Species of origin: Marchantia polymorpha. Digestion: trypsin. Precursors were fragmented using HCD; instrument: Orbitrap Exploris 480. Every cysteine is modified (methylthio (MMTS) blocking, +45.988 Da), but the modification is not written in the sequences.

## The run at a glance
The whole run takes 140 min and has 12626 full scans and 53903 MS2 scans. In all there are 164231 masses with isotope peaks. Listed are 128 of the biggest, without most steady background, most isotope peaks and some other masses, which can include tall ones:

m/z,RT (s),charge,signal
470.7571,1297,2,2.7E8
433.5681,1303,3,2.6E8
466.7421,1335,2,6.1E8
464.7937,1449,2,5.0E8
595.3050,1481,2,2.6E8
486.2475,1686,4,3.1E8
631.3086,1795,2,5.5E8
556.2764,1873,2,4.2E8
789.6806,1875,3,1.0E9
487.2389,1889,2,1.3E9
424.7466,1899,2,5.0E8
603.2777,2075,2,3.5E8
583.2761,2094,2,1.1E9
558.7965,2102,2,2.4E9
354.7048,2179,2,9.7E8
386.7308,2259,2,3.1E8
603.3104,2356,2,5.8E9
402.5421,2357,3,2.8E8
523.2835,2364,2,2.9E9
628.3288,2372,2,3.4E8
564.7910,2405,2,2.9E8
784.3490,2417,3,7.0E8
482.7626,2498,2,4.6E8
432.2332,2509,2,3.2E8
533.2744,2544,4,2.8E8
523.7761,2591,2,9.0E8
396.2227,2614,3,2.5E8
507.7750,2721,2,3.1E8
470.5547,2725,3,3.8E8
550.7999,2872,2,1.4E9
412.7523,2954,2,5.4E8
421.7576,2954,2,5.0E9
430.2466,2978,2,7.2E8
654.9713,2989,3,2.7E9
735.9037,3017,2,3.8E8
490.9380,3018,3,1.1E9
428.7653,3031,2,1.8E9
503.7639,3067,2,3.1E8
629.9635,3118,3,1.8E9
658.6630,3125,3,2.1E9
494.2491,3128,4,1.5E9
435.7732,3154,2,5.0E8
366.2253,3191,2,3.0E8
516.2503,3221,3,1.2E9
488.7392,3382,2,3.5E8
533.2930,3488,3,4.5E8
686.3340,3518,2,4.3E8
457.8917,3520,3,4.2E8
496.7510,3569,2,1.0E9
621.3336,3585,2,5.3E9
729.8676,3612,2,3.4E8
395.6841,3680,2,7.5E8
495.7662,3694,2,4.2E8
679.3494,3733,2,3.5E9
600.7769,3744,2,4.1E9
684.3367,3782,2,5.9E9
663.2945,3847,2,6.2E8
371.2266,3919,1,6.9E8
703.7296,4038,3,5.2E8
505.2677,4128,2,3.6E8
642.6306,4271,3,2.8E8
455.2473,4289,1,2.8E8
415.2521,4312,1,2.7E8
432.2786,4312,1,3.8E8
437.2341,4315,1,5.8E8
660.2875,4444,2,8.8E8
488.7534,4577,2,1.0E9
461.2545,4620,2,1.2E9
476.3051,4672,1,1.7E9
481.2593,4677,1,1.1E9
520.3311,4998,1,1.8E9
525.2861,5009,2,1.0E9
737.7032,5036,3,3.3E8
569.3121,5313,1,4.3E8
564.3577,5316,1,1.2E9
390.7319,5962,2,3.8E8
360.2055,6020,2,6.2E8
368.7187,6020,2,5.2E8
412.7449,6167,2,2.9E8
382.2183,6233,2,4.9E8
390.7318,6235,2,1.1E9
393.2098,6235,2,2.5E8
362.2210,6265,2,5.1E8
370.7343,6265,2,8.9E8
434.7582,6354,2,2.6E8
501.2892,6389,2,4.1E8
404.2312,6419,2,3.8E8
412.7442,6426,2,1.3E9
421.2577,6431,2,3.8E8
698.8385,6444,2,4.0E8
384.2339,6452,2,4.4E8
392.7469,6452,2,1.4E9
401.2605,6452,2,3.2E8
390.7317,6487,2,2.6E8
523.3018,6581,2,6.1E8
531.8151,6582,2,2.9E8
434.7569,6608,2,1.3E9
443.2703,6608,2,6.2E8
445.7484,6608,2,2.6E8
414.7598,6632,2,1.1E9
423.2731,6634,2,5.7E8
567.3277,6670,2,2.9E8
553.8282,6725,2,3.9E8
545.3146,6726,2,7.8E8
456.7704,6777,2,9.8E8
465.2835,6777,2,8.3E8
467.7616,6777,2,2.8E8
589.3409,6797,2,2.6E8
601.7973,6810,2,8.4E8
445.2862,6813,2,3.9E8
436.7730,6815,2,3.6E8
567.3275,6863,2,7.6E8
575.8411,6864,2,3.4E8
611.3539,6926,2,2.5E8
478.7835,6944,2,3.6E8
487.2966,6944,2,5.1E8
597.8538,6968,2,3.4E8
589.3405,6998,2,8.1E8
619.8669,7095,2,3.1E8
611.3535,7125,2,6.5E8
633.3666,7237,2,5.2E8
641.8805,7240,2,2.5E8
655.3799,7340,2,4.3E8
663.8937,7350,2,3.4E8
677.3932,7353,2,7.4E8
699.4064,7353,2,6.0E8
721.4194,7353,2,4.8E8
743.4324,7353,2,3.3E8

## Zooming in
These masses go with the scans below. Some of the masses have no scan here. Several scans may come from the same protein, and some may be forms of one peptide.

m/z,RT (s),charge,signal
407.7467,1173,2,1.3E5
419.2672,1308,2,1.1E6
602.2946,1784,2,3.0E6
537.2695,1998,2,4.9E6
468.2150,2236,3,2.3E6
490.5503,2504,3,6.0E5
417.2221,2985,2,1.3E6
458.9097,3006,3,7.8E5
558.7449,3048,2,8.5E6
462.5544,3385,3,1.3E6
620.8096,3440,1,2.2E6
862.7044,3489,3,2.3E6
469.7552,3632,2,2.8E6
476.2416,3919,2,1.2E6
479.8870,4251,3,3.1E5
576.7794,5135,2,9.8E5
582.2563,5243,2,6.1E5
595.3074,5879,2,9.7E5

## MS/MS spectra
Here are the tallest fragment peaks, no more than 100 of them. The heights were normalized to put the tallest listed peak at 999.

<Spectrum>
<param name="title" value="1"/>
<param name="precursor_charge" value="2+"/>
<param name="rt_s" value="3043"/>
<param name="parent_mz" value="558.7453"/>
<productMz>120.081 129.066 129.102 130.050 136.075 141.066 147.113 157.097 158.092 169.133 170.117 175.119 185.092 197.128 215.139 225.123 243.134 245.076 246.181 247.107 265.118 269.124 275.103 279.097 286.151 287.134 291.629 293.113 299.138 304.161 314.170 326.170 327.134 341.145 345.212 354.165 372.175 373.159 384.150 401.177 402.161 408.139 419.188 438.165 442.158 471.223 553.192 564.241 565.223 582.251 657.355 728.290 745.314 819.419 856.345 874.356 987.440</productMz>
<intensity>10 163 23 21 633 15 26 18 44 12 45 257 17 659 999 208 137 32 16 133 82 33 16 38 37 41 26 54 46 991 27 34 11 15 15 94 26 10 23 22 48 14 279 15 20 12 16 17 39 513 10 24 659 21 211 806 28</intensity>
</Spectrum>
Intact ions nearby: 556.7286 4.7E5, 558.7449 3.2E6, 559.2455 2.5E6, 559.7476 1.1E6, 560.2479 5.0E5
Likeliest peptide: EIEYYDER (99%)
Peak assignments: imm(Y) at 136.08; y1-NH3 at 158.09; y1 at 175.12; a2 at 215.14; b2-H2O at 225.12; b2 at 243.13; internal DE at 245.08; internal EY-CO at 265.12; internal EY-H2O at 275.10; internal YD at 279.10; y2-H2O at 286.15; y2-NH3 at 287.13; y4(2+) at 291.63; internal EY at 293.11; internal YY-CO at 299.14; y2 at 304.16; internal YY at 327.13; b3-H2O at 354.17; b3 at 372.18; y5(2+) at 373.16; y3-H2O at 401.18; y3-NH3 at 402.16; internal YDE at 408.14; y3 at 419.19; internal YYD at 442.16; y4-H2O at 564.24; y4-NH3 at 565.22; y4 at 582.25; y5-NH3 at 728.29; y5 at 745.31; y6-H2O at 856.35; y6 at 874.36; y7 at 987.44

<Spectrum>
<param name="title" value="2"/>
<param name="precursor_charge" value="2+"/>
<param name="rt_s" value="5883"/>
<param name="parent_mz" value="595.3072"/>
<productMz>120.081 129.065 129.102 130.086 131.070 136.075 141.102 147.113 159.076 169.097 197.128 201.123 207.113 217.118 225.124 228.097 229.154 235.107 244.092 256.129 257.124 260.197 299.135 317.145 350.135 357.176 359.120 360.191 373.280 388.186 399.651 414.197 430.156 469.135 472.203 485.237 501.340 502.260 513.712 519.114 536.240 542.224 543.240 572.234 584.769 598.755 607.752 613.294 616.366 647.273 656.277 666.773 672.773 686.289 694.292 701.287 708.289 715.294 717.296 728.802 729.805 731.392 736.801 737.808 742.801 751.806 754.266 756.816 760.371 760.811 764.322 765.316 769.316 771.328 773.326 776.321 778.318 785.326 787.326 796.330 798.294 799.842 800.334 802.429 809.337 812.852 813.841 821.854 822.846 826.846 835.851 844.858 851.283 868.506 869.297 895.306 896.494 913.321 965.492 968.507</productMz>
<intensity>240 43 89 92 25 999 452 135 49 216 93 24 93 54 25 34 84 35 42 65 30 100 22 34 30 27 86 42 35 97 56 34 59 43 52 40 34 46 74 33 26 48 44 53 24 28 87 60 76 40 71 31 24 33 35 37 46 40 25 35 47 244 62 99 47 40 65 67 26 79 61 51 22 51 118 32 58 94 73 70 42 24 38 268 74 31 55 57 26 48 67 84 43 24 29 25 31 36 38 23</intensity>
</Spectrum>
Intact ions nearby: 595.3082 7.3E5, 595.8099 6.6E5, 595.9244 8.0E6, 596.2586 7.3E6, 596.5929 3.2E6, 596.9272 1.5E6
Likeliest peptide: (-17.03)-QLYADDQILK (99%)
Peak assignments: y1-H2O at 129.10; y1-NH3 at 130.09; imm(Y) at 136.08; y1 at 147.11; a2 at 197.13; b2-H2O at 207.11; b2 at 225.12; y2 at 260.20; internal YAD at 350.14; internal DQI at 357.18; internal DDQ at 359.12; a3 at 360.19; y3 at 373.28; b3 at 388.19; internal ADDQ at 430.16; internal DDQI at 472.20; y4 at 501.34; y5 at 616.37; y6 at 731.39; y7 at 802.43; y8 at 965.49

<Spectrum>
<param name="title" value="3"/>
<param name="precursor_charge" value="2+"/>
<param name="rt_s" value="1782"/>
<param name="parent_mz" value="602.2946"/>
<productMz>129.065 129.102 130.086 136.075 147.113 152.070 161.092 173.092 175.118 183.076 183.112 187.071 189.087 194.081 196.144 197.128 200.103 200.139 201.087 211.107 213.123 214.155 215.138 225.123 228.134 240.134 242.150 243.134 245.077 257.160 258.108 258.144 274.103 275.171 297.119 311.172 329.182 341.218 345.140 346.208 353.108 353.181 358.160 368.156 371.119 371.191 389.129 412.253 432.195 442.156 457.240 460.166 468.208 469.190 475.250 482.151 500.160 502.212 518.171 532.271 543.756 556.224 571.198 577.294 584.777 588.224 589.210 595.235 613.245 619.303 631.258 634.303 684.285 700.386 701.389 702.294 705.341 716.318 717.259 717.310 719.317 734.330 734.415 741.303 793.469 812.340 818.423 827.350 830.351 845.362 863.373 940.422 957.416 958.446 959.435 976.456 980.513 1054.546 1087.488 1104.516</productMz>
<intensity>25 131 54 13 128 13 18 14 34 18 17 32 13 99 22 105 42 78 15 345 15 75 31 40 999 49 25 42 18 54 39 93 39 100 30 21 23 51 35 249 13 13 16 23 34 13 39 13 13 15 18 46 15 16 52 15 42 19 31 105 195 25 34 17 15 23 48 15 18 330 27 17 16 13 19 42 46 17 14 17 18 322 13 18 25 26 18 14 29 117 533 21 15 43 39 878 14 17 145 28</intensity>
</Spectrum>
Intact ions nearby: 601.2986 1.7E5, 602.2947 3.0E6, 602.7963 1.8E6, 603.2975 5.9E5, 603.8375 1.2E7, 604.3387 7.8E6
Likeliest peptide: VQIEDSGEAQK (99%)
Peak assignments: y1-H2O at 129.10; y1-NH3 at 130.09; y1 at 147.11; internal EA-CO at 173.09; internal EA-H2O at 183.08; internal GE at 187.07; internal AQ at 200.10; a2 at 200.14; internal EA at 201.09; b2-NH3 at 211.11; internal QI-CO at 214.16; internal IE-CO at 215.14; internal IE-H2O at 225.12; b2 at 228.13; internal QI at 242.15; internal IE at 243.13; internal ED at 245.08; y2-H2O at 257.16; internal GEA at 258.11; y2-NH3 at 258.14; internal SGE at 274.10; y2 at 275.17; y3-NH3 at 329.18; b3 at 341.22; internal SGEA at 345.14; y3 at 346.21; internal QIE-H2O at 353.18; internal IED at 358.16; internal QIE at 371.19; internal EDSG at 389.13; y4-H2O at 457.24; y4 at 475.25; y5 at 532.27; y10-H2O(2+) at 543.76; y6 at 619.30; y7-H2O at 716.32; y7-NH3 at 717.31; y7 at 734.33; y8-H2O at 845.36; y8 at 863.37; y9-H2O at 958.45; y9-NH3 at 959.44; y9 at 976.46; y10-NH3 at 1087.49; y10 at 1104.52

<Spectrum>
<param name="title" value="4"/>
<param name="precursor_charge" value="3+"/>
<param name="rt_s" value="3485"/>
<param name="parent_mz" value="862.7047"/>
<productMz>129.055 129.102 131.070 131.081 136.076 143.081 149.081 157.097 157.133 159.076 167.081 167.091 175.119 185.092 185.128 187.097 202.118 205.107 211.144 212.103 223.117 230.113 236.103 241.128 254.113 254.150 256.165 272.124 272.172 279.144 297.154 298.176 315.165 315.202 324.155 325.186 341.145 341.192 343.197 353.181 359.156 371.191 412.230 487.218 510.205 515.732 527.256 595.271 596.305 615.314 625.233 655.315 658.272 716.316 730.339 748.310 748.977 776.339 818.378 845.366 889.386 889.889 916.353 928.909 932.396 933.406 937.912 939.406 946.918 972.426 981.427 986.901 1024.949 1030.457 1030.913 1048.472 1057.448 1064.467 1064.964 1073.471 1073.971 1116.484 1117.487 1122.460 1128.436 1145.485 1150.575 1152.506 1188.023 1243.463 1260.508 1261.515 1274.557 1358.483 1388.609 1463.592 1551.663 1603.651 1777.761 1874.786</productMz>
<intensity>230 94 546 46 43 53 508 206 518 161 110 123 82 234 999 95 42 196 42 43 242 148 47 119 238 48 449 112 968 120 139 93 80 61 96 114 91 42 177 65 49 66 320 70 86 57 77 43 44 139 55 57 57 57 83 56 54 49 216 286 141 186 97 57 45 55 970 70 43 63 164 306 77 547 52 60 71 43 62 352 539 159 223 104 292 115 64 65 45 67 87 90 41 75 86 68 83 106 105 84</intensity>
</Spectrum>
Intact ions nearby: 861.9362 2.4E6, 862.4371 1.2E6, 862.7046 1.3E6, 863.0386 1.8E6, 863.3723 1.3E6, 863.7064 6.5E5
Likeliest peptide: IAASPSSPPEYKDDPDYQDAS(+79.97)PR (99%)
Peak assignments: internal AS-CO at 131.08; imm(Y) at 136.08; internal AA at 143.08; internal SP-CO at 157.10; a2 at 157.13; internal AS at 159.08; internal SP-H2O at 167.08; y1 at 175.12; internal SP at 185.09; b2 at 185.13; internal AAS-H2O at 212.10; internal AAS at 230.11; internal SPS-H2O at 254.11; b3 at 256.17; internal SPS at 272.12; y2 at 272.17; a4 at 315.20; internal PPE at 324.16; b4-H2O at 325.19; y3-H3PO4 at 341.19; b4 at 343.20; internal KDD at 359.16; y4-H3PO4 at 412.23; internal PPEY at 487.22; y4 at 510.21; y9-H3PO4(2+) at 515.73; y5-H3PO4 at 527.26; internal PSSPPE at 595.27; b7-H2O at 596.31; internal PPEYK at 615.31; y5 at 625.23; y6-H3PO4 at 655.32; internal PPEYKD at 730.34; internal PEYKDD at 748.31; y13-H3PO4(2+) at 776.34; y7-H3PO4 at 818.38; y15-H3PO4(2+) at 889.39; y15-H3PO4(2+)+i at 889.89; y7 at 916.35; y8-H3PO4 at 933.41; y16-H3PO4(2+) at 937.91; y16(2+) at 986.90; y18-H3PO4(2+) at 1024.95; y9-H3PO4 at 1030.46; y19-H3PO4(2+) at 1073.47; y19-H3PO4(2+)+i at 1073.97; y19(2+) at 1122.46; y9 at 1128.44; y10-H3PO4 at 1145.49; y21-H3PO4(2+) at 1152.51; y22-H3PO4(2+) at 1188.02; y10 at 1243.46; y11-H3PO4 at 1260.51; y11-H3PO4+i at 1261.52; y11 at 1358.48; y12-H3PO4 at 1388.61; y13-H3PO4 at 1551.66; y15-H3PO4 at 1777.76

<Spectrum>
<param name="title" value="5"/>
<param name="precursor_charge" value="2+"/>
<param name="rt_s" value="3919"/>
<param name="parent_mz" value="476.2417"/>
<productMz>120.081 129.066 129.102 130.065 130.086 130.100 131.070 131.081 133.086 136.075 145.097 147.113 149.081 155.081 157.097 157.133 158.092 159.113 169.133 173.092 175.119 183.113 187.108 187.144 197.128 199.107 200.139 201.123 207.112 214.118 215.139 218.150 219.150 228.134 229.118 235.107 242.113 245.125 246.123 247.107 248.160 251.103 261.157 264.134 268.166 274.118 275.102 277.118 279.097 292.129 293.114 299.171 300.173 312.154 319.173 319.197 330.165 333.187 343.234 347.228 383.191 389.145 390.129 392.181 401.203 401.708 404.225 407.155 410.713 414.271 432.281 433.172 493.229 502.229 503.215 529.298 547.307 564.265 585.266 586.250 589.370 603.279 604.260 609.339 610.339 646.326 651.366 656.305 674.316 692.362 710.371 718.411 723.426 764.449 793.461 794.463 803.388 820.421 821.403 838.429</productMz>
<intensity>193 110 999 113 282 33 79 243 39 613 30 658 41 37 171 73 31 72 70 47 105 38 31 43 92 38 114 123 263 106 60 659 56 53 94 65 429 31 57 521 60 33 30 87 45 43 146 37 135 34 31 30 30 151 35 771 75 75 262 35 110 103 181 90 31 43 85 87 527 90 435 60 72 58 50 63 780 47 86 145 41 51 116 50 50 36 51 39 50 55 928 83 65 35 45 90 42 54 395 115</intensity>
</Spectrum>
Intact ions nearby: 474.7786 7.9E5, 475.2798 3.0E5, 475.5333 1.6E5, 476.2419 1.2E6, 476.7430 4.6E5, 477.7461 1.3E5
Likeliest peptide: (+42.01)-AQYDLTAK (99%)
Peak assignments: y1-H2O at 129.10; y1-NH3 at 130.09; imm(Y) at 136.08; internal TA-CO at 145.10; y1 at 147.11; internal TA-H2O at 155.08; internal TA at 173.09; internal LT-CO at 187.14; internal LT-H2O at 197.13; y2-H2O at 200.14; y2-NH3 at 201.12; a2 at 214.12; internal LT at 215.14; y2 at 218.15; internal DL at 229.12; b2 at 242.11; internal YD-CO at 251.10; internal QY-CO at 264.13; internal YD at 279.10; internal QY at 292.13; internal DLT-H2O at 312.15; y3 at 319.20; internal DLT at 330.17; internal YDL at 392.18; internal DLTA at 401.20; internal QYD at 407.16; y7-H2O(2+) at 410.71; y4-H2O at 414.27; y4 at 432.28; internal YDLT at 493.23; y5-H2O at 529.30; y5 at 547.31; y6-H2O at 692.36; y6 at 710.37; y7-H2O at 820.42; y7-NH3 at 821.40; y7 at 838.43

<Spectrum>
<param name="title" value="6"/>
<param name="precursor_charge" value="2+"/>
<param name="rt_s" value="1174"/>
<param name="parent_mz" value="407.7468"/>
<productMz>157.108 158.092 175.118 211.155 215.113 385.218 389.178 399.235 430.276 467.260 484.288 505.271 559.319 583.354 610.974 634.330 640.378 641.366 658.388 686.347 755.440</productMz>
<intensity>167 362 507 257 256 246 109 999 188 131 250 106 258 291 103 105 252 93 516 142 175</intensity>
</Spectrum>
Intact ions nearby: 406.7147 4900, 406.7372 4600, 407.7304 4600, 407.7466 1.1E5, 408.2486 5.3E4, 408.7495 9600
Likeliest peptide: RVEVVGR (98%)
Peak assignments: y1-H2O at 157.11; y1-NH3 at 158.09; y1 at 175.12; y2-NH3 at 215.11; b3 at 385.22; precursor-NH3(2+) at 399.24; y4 at 430.28; b4-NH3 at 467.26; b4 at 484.29; y5 at 559.32; b5 at 583.35; b6 at 640.38; y6-NH3 at 641.37; y6 at 658.39

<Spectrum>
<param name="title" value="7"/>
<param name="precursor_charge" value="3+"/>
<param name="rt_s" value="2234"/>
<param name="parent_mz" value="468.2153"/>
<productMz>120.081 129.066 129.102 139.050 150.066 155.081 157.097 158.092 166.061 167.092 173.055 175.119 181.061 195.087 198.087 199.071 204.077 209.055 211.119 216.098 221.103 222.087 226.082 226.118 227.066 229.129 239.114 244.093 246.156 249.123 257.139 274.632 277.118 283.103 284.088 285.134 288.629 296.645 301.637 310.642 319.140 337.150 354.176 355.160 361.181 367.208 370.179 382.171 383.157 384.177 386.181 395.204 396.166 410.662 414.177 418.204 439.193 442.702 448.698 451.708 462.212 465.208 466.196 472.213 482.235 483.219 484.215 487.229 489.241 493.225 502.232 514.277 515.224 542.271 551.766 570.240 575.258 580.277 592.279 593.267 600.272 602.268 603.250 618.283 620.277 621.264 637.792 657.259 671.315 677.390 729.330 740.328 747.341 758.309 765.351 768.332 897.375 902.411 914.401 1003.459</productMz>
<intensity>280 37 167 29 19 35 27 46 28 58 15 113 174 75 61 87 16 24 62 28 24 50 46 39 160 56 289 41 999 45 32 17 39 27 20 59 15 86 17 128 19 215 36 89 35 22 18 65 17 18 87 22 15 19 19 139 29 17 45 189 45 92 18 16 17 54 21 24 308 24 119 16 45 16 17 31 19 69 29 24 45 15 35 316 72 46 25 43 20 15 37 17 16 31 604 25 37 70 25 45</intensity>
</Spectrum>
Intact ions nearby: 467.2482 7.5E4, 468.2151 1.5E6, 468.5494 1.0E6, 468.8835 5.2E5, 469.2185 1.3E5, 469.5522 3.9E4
Likeliest peptide: QN(+0.98)GVTHFEAGDAR (99%)
Peak assignments: imm(F) at 120.08; internal AG at 129.07; internal GV-CO at 129.10; internal GV at 157.10; y1-NH3 at 158.09; internal N(+0.98)G at 173.06; y1 at 175.12; internal TH-CO at 211.12; a2 at 216.10; internal TH-H2O at 221.10; b2-H2O at 226.08; b2-NH3 at 227.07; y2-NH3 at 229.13; internal TH at 239.11; b2 at 244.09; y2 at 246.16; internal FE-CO at 249.12; internal HF-CO at 257.14; internal FE at 277.12; b3-H2O at 283.10; b3-NH3 at 284.09; internal HF at 285.13; b6-H2O(2+) at 310.64; y3 at 361.18; b4-H2O at 382.17; b4-NH3 at 383.16; b7-H2O(2+) at 384.18; internal THF at 386.18; internal GVTH at 395.20; internal HFE-H2O at 396.17; internal HFE at 414.18; y4 at 418.20; y8-H2O(2+) at 442.70; b8-H2O(2+) at 448.70; y8(2+) at 451.71; precursor-H2O(3+) at 462.21; y5-NH3 at 472.21; b5-H2O at 483.22; b9-H2O(2+) at 484.22; y5 at 489.24; b9(2+) at 493.23; y9(2+) at 502.23; internal THFE at 515.22; y10(2+) at 551.77; b11-H2O(2+) at 570.24; y11(2+) at 580.28; y6-H2O at 600.27; y6 at 618.28; b6-H2O at 620.28; b6-NH3 at 621.26; y12(2+) at 637.79; y7-H2O at 747.34; y7 at 765.35; b7-NH3 at 768.33; b8-NH3 at 897.38; y8 at 902.41; b8 at 914.40; y9 at 1003.46

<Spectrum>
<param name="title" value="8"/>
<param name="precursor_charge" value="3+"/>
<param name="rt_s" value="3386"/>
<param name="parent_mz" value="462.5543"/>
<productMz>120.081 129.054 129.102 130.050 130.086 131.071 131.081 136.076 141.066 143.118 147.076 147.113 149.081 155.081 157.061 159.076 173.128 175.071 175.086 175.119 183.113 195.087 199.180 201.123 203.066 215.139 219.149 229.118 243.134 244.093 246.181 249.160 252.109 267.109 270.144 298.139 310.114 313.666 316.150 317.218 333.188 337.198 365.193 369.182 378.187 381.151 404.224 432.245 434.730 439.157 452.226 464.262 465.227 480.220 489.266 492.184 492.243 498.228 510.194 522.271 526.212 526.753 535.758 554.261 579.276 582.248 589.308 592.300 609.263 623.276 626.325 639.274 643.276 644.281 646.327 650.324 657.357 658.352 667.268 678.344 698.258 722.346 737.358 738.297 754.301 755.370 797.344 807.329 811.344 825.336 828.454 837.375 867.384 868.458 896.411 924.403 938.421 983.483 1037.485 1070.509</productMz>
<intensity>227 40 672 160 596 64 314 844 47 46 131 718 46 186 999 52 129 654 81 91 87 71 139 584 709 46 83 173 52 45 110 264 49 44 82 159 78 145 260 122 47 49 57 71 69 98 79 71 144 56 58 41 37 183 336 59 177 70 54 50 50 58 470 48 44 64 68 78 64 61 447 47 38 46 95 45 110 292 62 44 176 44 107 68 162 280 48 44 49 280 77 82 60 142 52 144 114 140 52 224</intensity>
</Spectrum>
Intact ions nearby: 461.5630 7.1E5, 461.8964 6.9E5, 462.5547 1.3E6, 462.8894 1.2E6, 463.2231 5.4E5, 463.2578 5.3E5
Likeliest peptide: SDLSDLEHGDAVK (99%)
Peak assignments: y1-H2O at 129.10; y1-NH3 at 130.09; y1 at 147.11; internal LS-CO at 173.13; a2 at 175.07; internal LS-H2O at 183.11; internal HG at 195.09; internal LS at 201.12; b2 at 203.07; internal LE-CO at 215.14; internal DL at 229.12; internal LE at 243.13; internal GDA at 244.09; y2 at 246.18; internal EH at 267.11; b3-H2O at 298.14; internal HGD at 310.11; y6(2+) at 313.67; b3 at 316.15; y3 at 317.22; y7-H2O(2+) at 369.18; y7(2+) at 378.19; internal HGDA at 381.15; y4 at 432.25; y8(2+) at 434.73; internal EHGD at 439.16; y5 at 489.27; y9(2+) at 492.24; y10-H2O(2+) at 526.75; y10(2+) at 535.76; y11(2+) at 592.30; y6 at 626.33; y7-H2O at 737.36; y7 at 755.37; y8 at 868.46; y9 at 983.48; y10 at 1070.51

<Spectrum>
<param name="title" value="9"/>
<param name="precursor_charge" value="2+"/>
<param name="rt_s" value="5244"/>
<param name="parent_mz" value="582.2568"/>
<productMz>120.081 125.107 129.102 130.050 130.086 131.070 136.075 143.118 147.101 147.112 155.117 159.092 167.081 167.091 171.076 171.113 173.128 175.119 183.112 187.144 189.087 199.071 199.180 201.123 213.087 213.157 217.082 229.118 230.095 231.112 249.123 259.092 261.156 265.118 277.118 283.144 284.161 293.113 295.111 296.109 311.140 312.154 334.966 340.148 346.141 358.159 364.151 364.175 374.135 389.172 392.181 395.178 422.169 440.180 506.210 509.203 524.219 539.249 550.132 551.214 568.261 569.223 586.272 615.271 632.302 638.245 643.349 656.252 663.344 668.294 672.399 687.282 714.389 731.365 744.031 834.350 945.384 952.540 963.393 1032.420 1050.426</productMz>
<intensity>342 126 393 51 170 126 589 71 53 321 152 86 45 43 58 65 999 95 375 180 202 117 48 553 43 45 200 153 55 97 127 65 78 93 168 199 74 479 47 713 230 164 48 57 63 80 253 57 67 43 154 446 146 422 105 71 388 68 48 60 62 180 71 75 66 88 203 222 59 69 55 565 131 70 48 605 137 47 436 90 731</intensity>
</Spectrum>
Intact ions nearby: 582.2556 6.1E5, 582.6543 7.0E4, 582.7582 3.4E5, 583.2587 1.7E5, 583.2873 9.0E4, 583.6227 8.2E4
Likeliest peptide: LSEFYEVCK (99%)
Peak assignments: imm(F) at 120.08; y1-H2O at 129.10; y1-NH3 at 130.09; imm(Y) at 136.08; y1 at 147.11; a2 at 173.13; b2-H2O at 183.11; internal SE-CO at 189.09; internal SE-H2O at 199.07; b2 at 201.12; internal SE at 217.08; internal EV at 229.12; internal EF-CO at 249.12; internal YE-CO at 265.12; internal EF at 277.12; internal FY-CO at 283.14; internal YE at 293.11; y2 at 296.11; internal FY at 311.14; b3-H2O at 312.15; internal SEF-H2O at 346.14; internal SEF at 364.15; internal YEV at 392.18; y3 at 395.18; internal EFY-H2O at 422.17; internal EFY at 440.18; y4-H2O at 506.21; y4 at 524.22; internal FYEV at 539.25; internal EFYE at 569.22; y5 at 687.28; y6 at 834.35; y7-H2O at 945.38; y7 at 963.39; y8-H2O at 1032.42; y8 at 1050.43

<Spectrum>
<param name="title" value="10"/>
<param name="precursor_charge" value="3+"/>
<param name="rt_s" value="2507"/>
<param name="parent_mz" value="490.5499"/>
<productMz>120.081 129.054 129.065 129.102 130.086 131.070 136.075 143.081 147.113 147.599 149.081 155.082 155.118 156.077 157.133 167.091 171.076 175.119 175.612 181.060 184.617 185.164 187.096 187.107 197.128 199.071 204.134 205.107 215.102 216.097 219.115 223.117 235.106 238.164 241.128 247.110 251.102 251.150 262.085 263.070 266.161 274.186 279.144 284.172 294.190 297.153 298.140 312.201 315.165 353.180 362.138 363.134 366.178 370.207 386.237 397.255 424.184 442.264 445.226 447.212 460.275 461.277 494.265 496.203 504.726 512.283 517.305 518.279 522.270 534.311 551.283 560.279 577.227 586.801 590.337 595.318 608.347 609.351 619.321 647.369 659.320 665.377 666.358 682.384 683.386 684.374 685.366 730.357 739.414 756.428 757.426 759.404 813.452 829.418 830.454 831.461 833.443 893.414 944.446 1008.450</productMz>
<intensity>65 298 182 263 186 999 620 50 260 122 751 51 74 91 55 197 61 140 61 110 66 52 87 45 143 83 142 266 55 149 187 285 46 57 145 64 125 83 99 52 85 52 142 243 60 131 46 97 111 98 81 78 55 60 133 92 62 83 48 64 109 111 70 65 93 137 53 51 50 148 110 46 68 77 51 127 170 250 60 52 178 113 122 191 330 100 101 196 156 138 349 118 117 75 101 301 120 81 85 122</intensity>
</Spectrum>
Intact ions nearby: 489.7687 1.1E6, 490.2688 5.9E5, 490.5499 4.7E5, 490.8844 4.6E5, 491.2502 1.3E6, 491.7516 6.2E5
Likeliest peptide: TNM(+15.99)VDYAM(+15.99)DIHK (99%)
Peak assignments: y1-H2O at 129.10; y1-NH3 at 130.09; imm(Y) at 136.08; y1 at 147.11; b2-NH3 at 199.07; b2 at 216.10; y2-H2O at 266.16; y2 at 284.17; b3 at 363.13; y3 at 397.26; y7(2+) at 447.21; y4-H2O at 494.27; y8(2+) at 504.73; y4 at 512.28; b5 at 577.23; y5-CH4SO at 595.32; y5 at 659.32; y6-CH4SO at 666.36; y6 at 730.36; y7-CH4SO at 829.42; y7 at 893.41; y8-CH4SO at 944.45; y8 at 1008.45

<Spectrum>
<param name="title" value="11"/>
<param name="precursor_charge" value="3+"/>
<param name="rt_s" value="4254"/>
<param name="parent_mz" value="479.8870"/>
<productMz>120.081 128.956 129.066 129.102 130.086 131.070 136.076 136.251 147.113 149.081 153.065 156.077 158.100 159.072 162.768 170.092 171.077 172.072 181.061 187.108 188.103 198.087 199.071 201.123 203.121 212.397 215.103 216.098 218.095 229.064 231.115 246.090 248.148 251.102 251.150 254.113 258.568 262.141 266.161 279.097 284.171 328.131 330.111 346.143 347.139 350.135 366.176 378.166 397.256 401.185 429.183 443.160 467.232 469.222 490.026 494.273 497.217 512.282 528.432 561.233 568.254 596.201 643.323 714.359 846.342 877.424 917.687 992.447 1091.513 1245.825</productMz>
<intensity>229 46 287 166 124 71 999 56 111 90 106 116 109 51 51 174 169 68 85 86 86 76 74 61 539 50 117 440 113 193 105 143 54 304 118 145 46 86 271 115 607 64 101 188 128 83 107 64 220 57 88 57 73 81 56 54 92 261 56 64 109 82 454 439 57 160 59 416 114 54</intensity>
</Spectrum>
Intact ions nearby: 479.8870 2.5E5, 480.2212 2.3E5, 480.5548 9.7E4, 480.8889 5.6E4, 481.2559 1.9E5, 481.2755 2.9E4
Relative to scan 10, the neutral mass is about 31.99 Da lighter. Shared peaks include scan 10's b2, y1, y2, y3 and y4.
Likeliest peptide: TNMVDYAMDIHK (99%)
Peak assignments: y1-H2O at 129.10; y1-NH3 at 130.09; imm(Y) at 136.08; y1 at 147.11; internal VD-CO at 187.11; a2 at 188.10; b2-H2O at 198.09; b2-NH3 at 199.07; internal MV-CO at 203.12; internal VD at 215.10; b2 at 216.10; internal NM-CO at 218.10; internal MV at 231.12; internal NM at 246.09; internal DY-CO at 251.10; internal IH at 251.15; y2-H2O at 266.16; internal DY at 279.10; y2 at 284.17; b3-NH3 at 330.11; internal MVD at 346.14; b3 at 347.14; internal DYA at 350.14; internal DIH at 366.18; internal VDY at 378.17; y3 at 397.26; b4-NH3 at 429.18; y4-H2O at 494.27; internal MDIH at 497.22; y4 at 512.28; b5 at 561.23; y5 at 643.32; y6 at 714.36; y7 at 877.42; y8 at 992.45; y9 at 1091.51

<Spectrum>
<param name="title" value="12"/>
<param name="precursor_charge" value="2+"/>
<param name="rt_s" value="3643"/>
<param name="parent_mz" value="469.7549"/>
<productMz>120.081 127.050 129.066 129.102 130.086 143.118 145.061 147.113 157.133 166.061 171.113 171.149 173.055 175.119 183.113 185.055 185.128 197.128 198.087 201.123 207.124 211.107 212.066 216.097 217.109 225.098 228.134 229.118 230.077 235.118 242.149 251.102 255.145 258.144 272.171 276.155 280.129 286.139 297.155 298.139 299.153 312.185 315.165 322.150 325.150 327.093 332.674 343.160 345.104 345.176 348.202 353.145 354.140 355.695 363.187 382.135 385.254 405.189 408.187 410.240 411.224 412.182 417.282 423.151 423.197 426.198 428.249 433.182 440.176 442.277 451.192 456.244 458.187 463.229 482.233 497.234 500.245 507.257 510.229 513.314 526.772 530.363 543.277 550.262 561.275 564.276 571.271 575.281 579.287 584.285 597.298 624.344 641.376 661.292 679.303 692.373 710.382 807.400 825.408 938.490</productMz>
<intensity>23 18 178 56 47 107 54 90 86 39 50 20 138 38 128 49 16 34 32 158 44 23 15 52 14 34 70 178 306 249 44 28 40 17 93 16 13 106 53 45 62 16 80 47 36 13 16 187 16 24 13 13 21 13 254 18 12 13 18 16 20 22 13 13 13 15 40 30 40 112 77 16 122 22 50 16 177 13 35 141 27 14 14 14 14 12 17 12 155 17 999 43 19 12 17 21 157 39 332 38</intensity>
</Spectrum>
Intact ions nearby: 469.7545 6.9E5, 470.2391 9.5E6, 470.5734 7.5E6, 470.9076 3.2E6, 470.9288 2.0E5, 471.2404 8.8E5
Likeliest peptide: (-17.03)-QVSQAGLPR (90%)
Peak assignments: y1 at 175.12; a2 at 183.11; b2 at 211.11; y2-NH3 at 255.15; y2 at 272.17; b3-H2O at 280.13; b3 at 298.14; y3 at 385.25; b4-H2O at 408.19; b4 at 426.20; y4 at 442.28; b5 at 497.23; y5 at 513.31; y6-NH3 at 624.34; y6 at 641.38
Likely interfering peptide: GALDGGLDIPHSEK, charge 3, m/z 470.24; its peaks: b2 at 129.07; y1 at 147.11; b3 at 242.15; y2 at 276.16; y3 at 363.19; y4 at 500.25; y5 at 597.30; y6 at 710.38; y7 at 825.41; y8 at 938.49

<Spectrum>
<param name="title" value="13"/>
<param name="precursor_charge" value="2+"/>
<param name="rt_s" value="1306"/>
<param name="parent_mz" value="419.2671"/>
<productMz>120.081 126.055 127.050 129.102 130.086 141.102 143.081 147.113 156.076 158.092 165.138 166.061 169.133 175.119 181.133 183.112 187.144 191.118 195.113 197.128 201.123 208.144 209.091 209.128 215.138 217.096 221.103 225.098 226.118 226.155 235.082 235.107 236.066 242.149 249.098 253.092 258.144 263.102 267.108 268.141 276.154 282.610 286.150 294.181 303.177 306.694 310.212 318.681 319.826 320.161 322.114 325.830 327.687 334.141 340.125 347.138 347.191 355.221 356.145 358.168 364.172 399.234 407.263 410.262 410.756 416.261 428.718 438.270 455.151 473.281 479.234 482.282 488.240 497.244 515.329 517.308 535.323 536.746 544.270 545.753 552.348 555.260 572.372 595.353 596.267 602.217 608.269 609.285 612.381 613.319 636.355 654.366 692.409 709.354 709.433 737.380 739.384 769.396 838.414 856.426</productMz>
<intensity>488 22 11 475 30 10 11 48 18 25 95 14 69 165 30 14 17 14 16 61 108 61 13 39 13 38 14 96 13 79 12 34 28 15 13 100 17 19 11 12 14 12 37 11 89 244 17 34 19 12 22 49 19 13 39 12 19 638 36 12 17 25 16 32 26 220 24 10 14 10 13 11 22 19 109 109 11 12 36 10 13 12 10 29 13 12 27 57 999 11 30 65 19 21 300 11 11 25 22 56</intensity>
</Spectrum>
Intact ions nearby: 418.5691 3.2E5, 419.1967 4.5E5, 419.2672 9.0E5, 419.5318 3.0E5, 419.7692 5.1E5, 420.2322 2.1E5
Likeliest peptide: KPPVLGAR (99%)
Peak assignments: y1-NH3 at 158.09; internal PV-CO at 169.13; y1 at 175.12; internal PP at 195.11; internal PV at 197.13; b2-H2O at 208.14; b2-NH3 at 209.13; b2 at 226.16; internal LGA at 242.15; y3-NH3 at 286.15; internal PPV at 294.18; y3 at 303.18; y6(2+) at 306.69; internal PVL at 310.21; y7(2+) at 355.22; y4-NH3 at 399.23; internal PPVL at 407.26; precursor-H2O(2+) at 410.26; precursor-NH3(2+) at 410.76; y4 at 416.26; internal PVLGA at 438.27; y5 at 515.33; internal PPVLGA at 535.32; y6-NH3 at 595.35; y6 at 612.38; y7-NH3 at 692.41; y7 at 709.43

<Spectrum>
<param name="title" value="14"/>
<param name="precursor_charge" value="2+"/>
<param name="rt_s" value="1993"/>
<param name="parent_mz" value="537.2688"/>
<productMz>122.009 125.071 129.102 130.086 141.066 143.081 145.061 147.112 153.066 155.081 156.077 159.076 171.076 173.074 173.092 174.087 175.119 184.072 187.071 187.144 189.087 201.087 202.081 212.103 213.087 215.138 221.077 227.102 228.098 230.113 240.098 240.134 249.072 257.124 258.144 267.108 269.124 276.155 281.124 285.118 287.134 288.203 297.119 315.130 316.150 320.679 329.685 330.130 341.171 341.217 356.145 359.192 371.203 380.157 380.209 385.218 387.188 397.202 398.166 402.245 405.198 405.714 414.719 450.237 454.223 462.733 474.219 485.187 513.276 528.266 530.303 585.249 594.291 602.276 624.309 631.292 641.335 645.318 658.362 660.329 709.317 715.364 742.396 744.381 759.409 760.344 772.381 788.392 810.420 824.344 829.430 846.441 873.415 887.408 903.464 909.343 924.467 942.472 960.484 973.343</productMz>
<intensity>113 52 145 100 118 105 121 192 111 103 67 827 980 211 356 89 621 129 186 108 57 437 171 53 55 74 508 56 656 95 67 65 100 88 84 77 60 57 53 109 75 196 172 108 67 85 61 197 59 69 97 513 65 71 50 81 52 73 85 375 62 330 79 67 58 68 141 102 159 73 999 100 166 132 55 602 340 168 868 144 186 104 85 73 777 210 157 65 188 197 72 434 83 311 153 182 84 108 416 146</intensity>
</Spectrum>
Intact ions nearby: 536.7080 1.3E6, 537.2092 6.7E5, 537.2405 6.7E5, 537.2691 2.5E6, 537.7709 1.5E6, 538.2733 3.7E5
Likeliest peptide: (+42.01)-AGGSTQQNIR (99%)
Peak assignments: a2 at 143.08; internal GS at 145.06; b2-H2O at 153.07; b2 at 171.08; y1 at 175.12; internal GGS-H2O at 184.07; internal ST at 189.09; internal GGS at 202.08; internal TQ-H2O at 212.10; b3 at 228.10; internal TQ at 230.11; internal QQ at 257.12; a4 at 287.13; y2 at 288.20; b4-H2O at 297.12; b4 at 315.13; y5(2+) at 329.69; y6-H2O(2+) at 371.20; y6(2+) at 380.21; y3-NH3 at 385.22; b5-H2O at 398.17; y3 at 402.25; y7-H2O(2+) at 414.72; y4-NH3 at 513.28; precursor-H2O(2+) at 528.27; y4 at 530.30; y5-NH3 at 641.34; y5 at 658.36; y6 at 759.41; y7 at 846.44; y8 at 903.46; y9-H2O at 942.47; y9 at 960.48

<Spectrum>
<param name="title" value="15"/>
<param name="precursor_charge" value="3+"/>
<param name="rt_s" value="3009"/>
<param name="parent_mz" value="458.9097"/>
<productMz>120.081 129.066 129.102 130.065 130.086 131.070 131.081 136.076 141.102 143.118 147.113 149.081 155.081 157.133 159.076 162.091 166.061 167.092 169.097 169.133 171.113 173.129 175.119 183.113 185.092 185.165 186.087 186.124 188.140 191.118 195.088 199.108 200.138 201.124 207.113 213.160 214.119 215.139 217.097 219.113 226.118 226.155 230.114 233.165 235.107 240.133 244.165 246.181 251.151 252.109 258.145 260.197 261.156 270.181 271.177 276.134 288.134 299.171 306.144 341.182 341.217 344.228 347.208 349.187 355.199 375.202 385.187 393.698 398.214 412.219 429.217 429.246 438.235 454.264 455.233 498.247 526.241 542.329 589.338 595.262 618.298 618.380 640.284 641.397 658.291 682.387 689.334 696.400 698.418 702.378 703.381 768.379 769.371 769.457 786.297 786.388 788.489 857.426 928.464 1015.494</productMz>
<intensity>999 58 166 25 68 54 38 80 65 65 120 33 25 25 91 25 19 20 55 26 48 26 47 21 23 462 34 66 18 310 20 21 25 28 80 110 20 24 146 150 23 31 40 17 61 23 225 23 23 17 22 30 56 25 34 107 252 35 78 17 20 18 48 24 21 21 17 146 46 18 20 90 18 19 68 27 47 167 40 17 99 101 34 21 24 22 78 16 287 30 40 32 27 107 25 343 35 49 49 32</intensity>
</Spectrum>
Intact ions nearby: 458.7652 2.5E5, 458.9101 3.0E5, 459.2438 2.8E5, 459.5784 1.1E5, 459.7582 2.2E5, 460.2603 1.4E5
Likeliest peptide: VIFSAAPAYGHNK (99%)
Peak assignments: imm(F) at 120.08; y1-H2O at 129.10; y1-NH3 at 130.09; y2(2+) at 131.08; imm(Y) at 136.08; internal AP-CO at 141.10; y1 at 147.11; internal SA at 159.08; internal GH-CO at 167.09; internal AP at 169.10; a2 at 185.17; internal GH at 195.09; internal FS-CO at 207.11; b2 at 213.16; internal FS-H2O at 217.10; internal SAA at 230.11; internal FS at 235.11; internal AAP at 240.13; internal HN at 252.11; y2 at 261.16; internal FSA-H2O at 288.13; internal FSA at 306.14; y7-NH3(2+) at 385.19; y7(2+) at 393.70; y3 at 398.21; y8(2+) at 429.22; b4-H2O at 429.25; y4 at 455.23; internal PAYGH at 526.24; b6 at 589.34; y5 at 618.30; internal PAYGHN at 640.28; y6 at 689.33; y7 at 786.39; y8 at 857.43; y9 at 928.46; y10 at 1015.49
Likely interfering peptide: FAGVIGQPK, charge 2, m/z 458.77; its peaks: b2 at 219.11; y2 at 244.17; b3 at 276.13; b4 at 375.20; y5 at 542.33; y6 at 641.40; y7 at 698.42; y8 at 769.46

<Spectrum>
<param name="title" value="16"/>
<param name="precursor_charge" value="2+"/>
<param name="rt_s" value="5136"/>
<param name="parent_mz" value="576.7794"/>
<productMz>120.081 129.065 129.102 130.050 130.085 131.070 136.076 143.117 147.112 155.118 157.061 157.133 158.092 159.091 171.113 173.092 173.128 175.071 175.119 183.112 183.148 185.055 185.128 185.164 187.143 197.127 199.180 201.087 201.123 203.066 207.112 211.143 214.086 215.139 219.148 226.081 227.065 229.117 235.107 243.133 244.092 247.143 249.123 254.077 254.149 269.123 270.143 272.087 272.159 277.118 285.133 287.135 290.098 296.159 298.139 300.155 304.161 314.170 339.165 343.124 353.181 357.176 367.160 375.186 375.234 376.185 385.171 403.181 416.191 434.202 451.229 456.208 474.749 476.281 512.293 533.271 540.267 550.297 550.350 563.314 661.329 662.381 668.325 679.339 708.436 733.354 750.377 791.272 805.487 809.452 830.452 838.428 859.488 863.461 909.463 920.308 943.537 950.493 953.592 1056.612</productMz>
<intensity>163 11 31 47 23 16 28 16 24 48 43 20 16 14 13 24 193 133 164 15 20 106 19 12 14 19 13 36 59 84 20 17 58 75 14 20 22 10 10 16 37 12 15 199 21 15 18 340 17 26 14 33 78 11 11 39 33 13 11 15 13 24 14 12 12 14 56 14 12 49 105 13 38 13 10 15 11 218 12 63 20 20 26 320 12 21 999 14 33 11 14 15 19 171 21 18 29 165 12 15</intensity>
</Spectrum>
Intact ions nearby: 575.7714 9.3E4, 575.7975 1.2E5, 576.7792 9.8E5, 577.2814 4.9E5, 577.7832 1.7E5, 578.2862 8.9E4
Likeliest peptide: DSSIAEVFER (99%)
Peak assignments: imm(F) at 120.08; internal IA-CO at 157.13; y1-NH3 at 158.09; internal AE-CO at 173.09; internal SI-CO at 173.13; a2 at 175.07; y1 at 175.12; internal SI-H2O at 183.11; b2-H2O at 185.06; internal IA at 185.13; internal AE at 201.09; internal SI at 201.12; b2 at 203.07; internal VF-CO at 219.15; internal EV at 229.12; internal VF at 247.14; internal FE-CO at 249.12; internal SIA-H2O at 254.15; b3-H2O at 272.09; internal SIA at 272.16; internal FE at 277.12; y2-NH3 at 287.14; b3 at 290.10; internal IAE-H2O at 296.16; internal AEV at 300.16; y2 at 304.16; internal IAE at 314.17; a4 at 375.19; internal EVF at 376.19; b4-H2O at 385.17; b4 at 403.18; y3-NH3 at 434.20; y3 at 451.23; b5-H2O at 456.21; y4-NH3 at 533.27; y4 at 550.30; y5-H2O at 661.33; y5 at 679.34; y6-NH3 at 733.35; y6 at 750.38; y7 at 863.46; y8 at 950.49

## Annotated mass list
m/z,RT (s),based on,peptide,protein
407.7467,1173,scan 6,RVEVVGR,Eukaryotic translation initiation factor 3 subunit E (A0A176VI58)
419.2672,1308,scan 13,KPPVLGAR,Arf-GAP domain-containing protein (A0A176W7T4)
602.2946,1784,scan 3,VQIEDSGEAQK,Arf-GAP domain-containing protein (A0A176W7T4)
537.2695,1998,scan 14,(+42.01)-AGGSTQQNIR,ENTH domain-containing protein (A0A2R6WND7)
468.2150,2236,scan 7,QN(+0.98)GVTHFEAGDAR,"Photosystem I reaction center subunit V, chloroplastic (A0A176VEM1)"
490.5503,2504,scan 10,TNM(+15.99)VDYAM(+15.99)DIHK,Eukaryotic translation initiation factor 3 subunit E (A0A176VI58)
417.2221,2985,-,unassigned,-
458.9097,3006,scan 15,VIFSAAPAYGHNK,Histone deacetylase domain-containing protein (A0AAF6AKA0)
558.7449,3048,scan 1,EIEYYDER,ENTH domain-containing protein (A0A2R6WND7)
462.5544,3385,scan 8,SDLSDLEHGDAVK,ABC transporter B family member 25 (A0A176VJR3)
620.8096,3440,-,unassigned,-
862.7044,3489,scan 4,IAASPSSPPEYKDDPDYQDAS(+79.97)PR,ENTH domain-containing protein (A0A2R6WND7)
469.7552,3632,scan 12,(-17.03)-QVSQAGLPR,"Photosystem I reaction center subunit V, chloroplastic (A0A176VEM1)"
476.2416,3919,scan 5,(+42.01)-AQYDLTAK,Eukaryotic translation initiation factor 3 subunit E (A0A176VI58)
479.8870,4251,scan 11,TNMVDYAMDIHK,Eukaryotic translation initiation factor 3 subunit E (A0A176VI58)
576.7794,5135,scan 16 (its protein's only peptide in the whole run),DSSIAEVFER,Cation/H+ exchanger transmembrane domain-containing protein (A0A176W718) (rests on one peptide)
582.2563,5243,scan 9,LSEFYEVCK,ENTH domain-containing protein (A0A2R6WND7)
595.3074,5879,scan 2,(-17.03)-QLYADDQILK,Eukaryotic translation initiation factor 3 subunit E (A0A176VI58)

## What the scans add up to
- Scans 1, 4, 9 and 14: 4 peptides of ENTH domain-containing protein (MARPO_0072s0094, A0A2R6WND7). These scans cover residues 2-11, 267-275, 315-322 and 330-352 of its 591 residues.
- Scans 2, 5, 6, 10 and 11: 4 peptides of Eukaryotic translation initiation factor 3 subunit E (AXG93_3960s1480, A0A176VI58). These scans cover residues 2-9, 30-39, 48-59 and 75-81 of its 440 residues.
- Scans 3 and 13: 2 peptides of Arf-GAP domain-containing protein (AXG93_2515s1440, A0A176W7T4). These scans cover residues 207-214 and 317-327 of its 452 residues.
- Scans 7 and 12: 2 peptides of Photosystem I reaction center subunit V, chloroplastic (AXG93_698s1270, A0A176VEM1). These scans cover residues 147-168 of its 215 residues.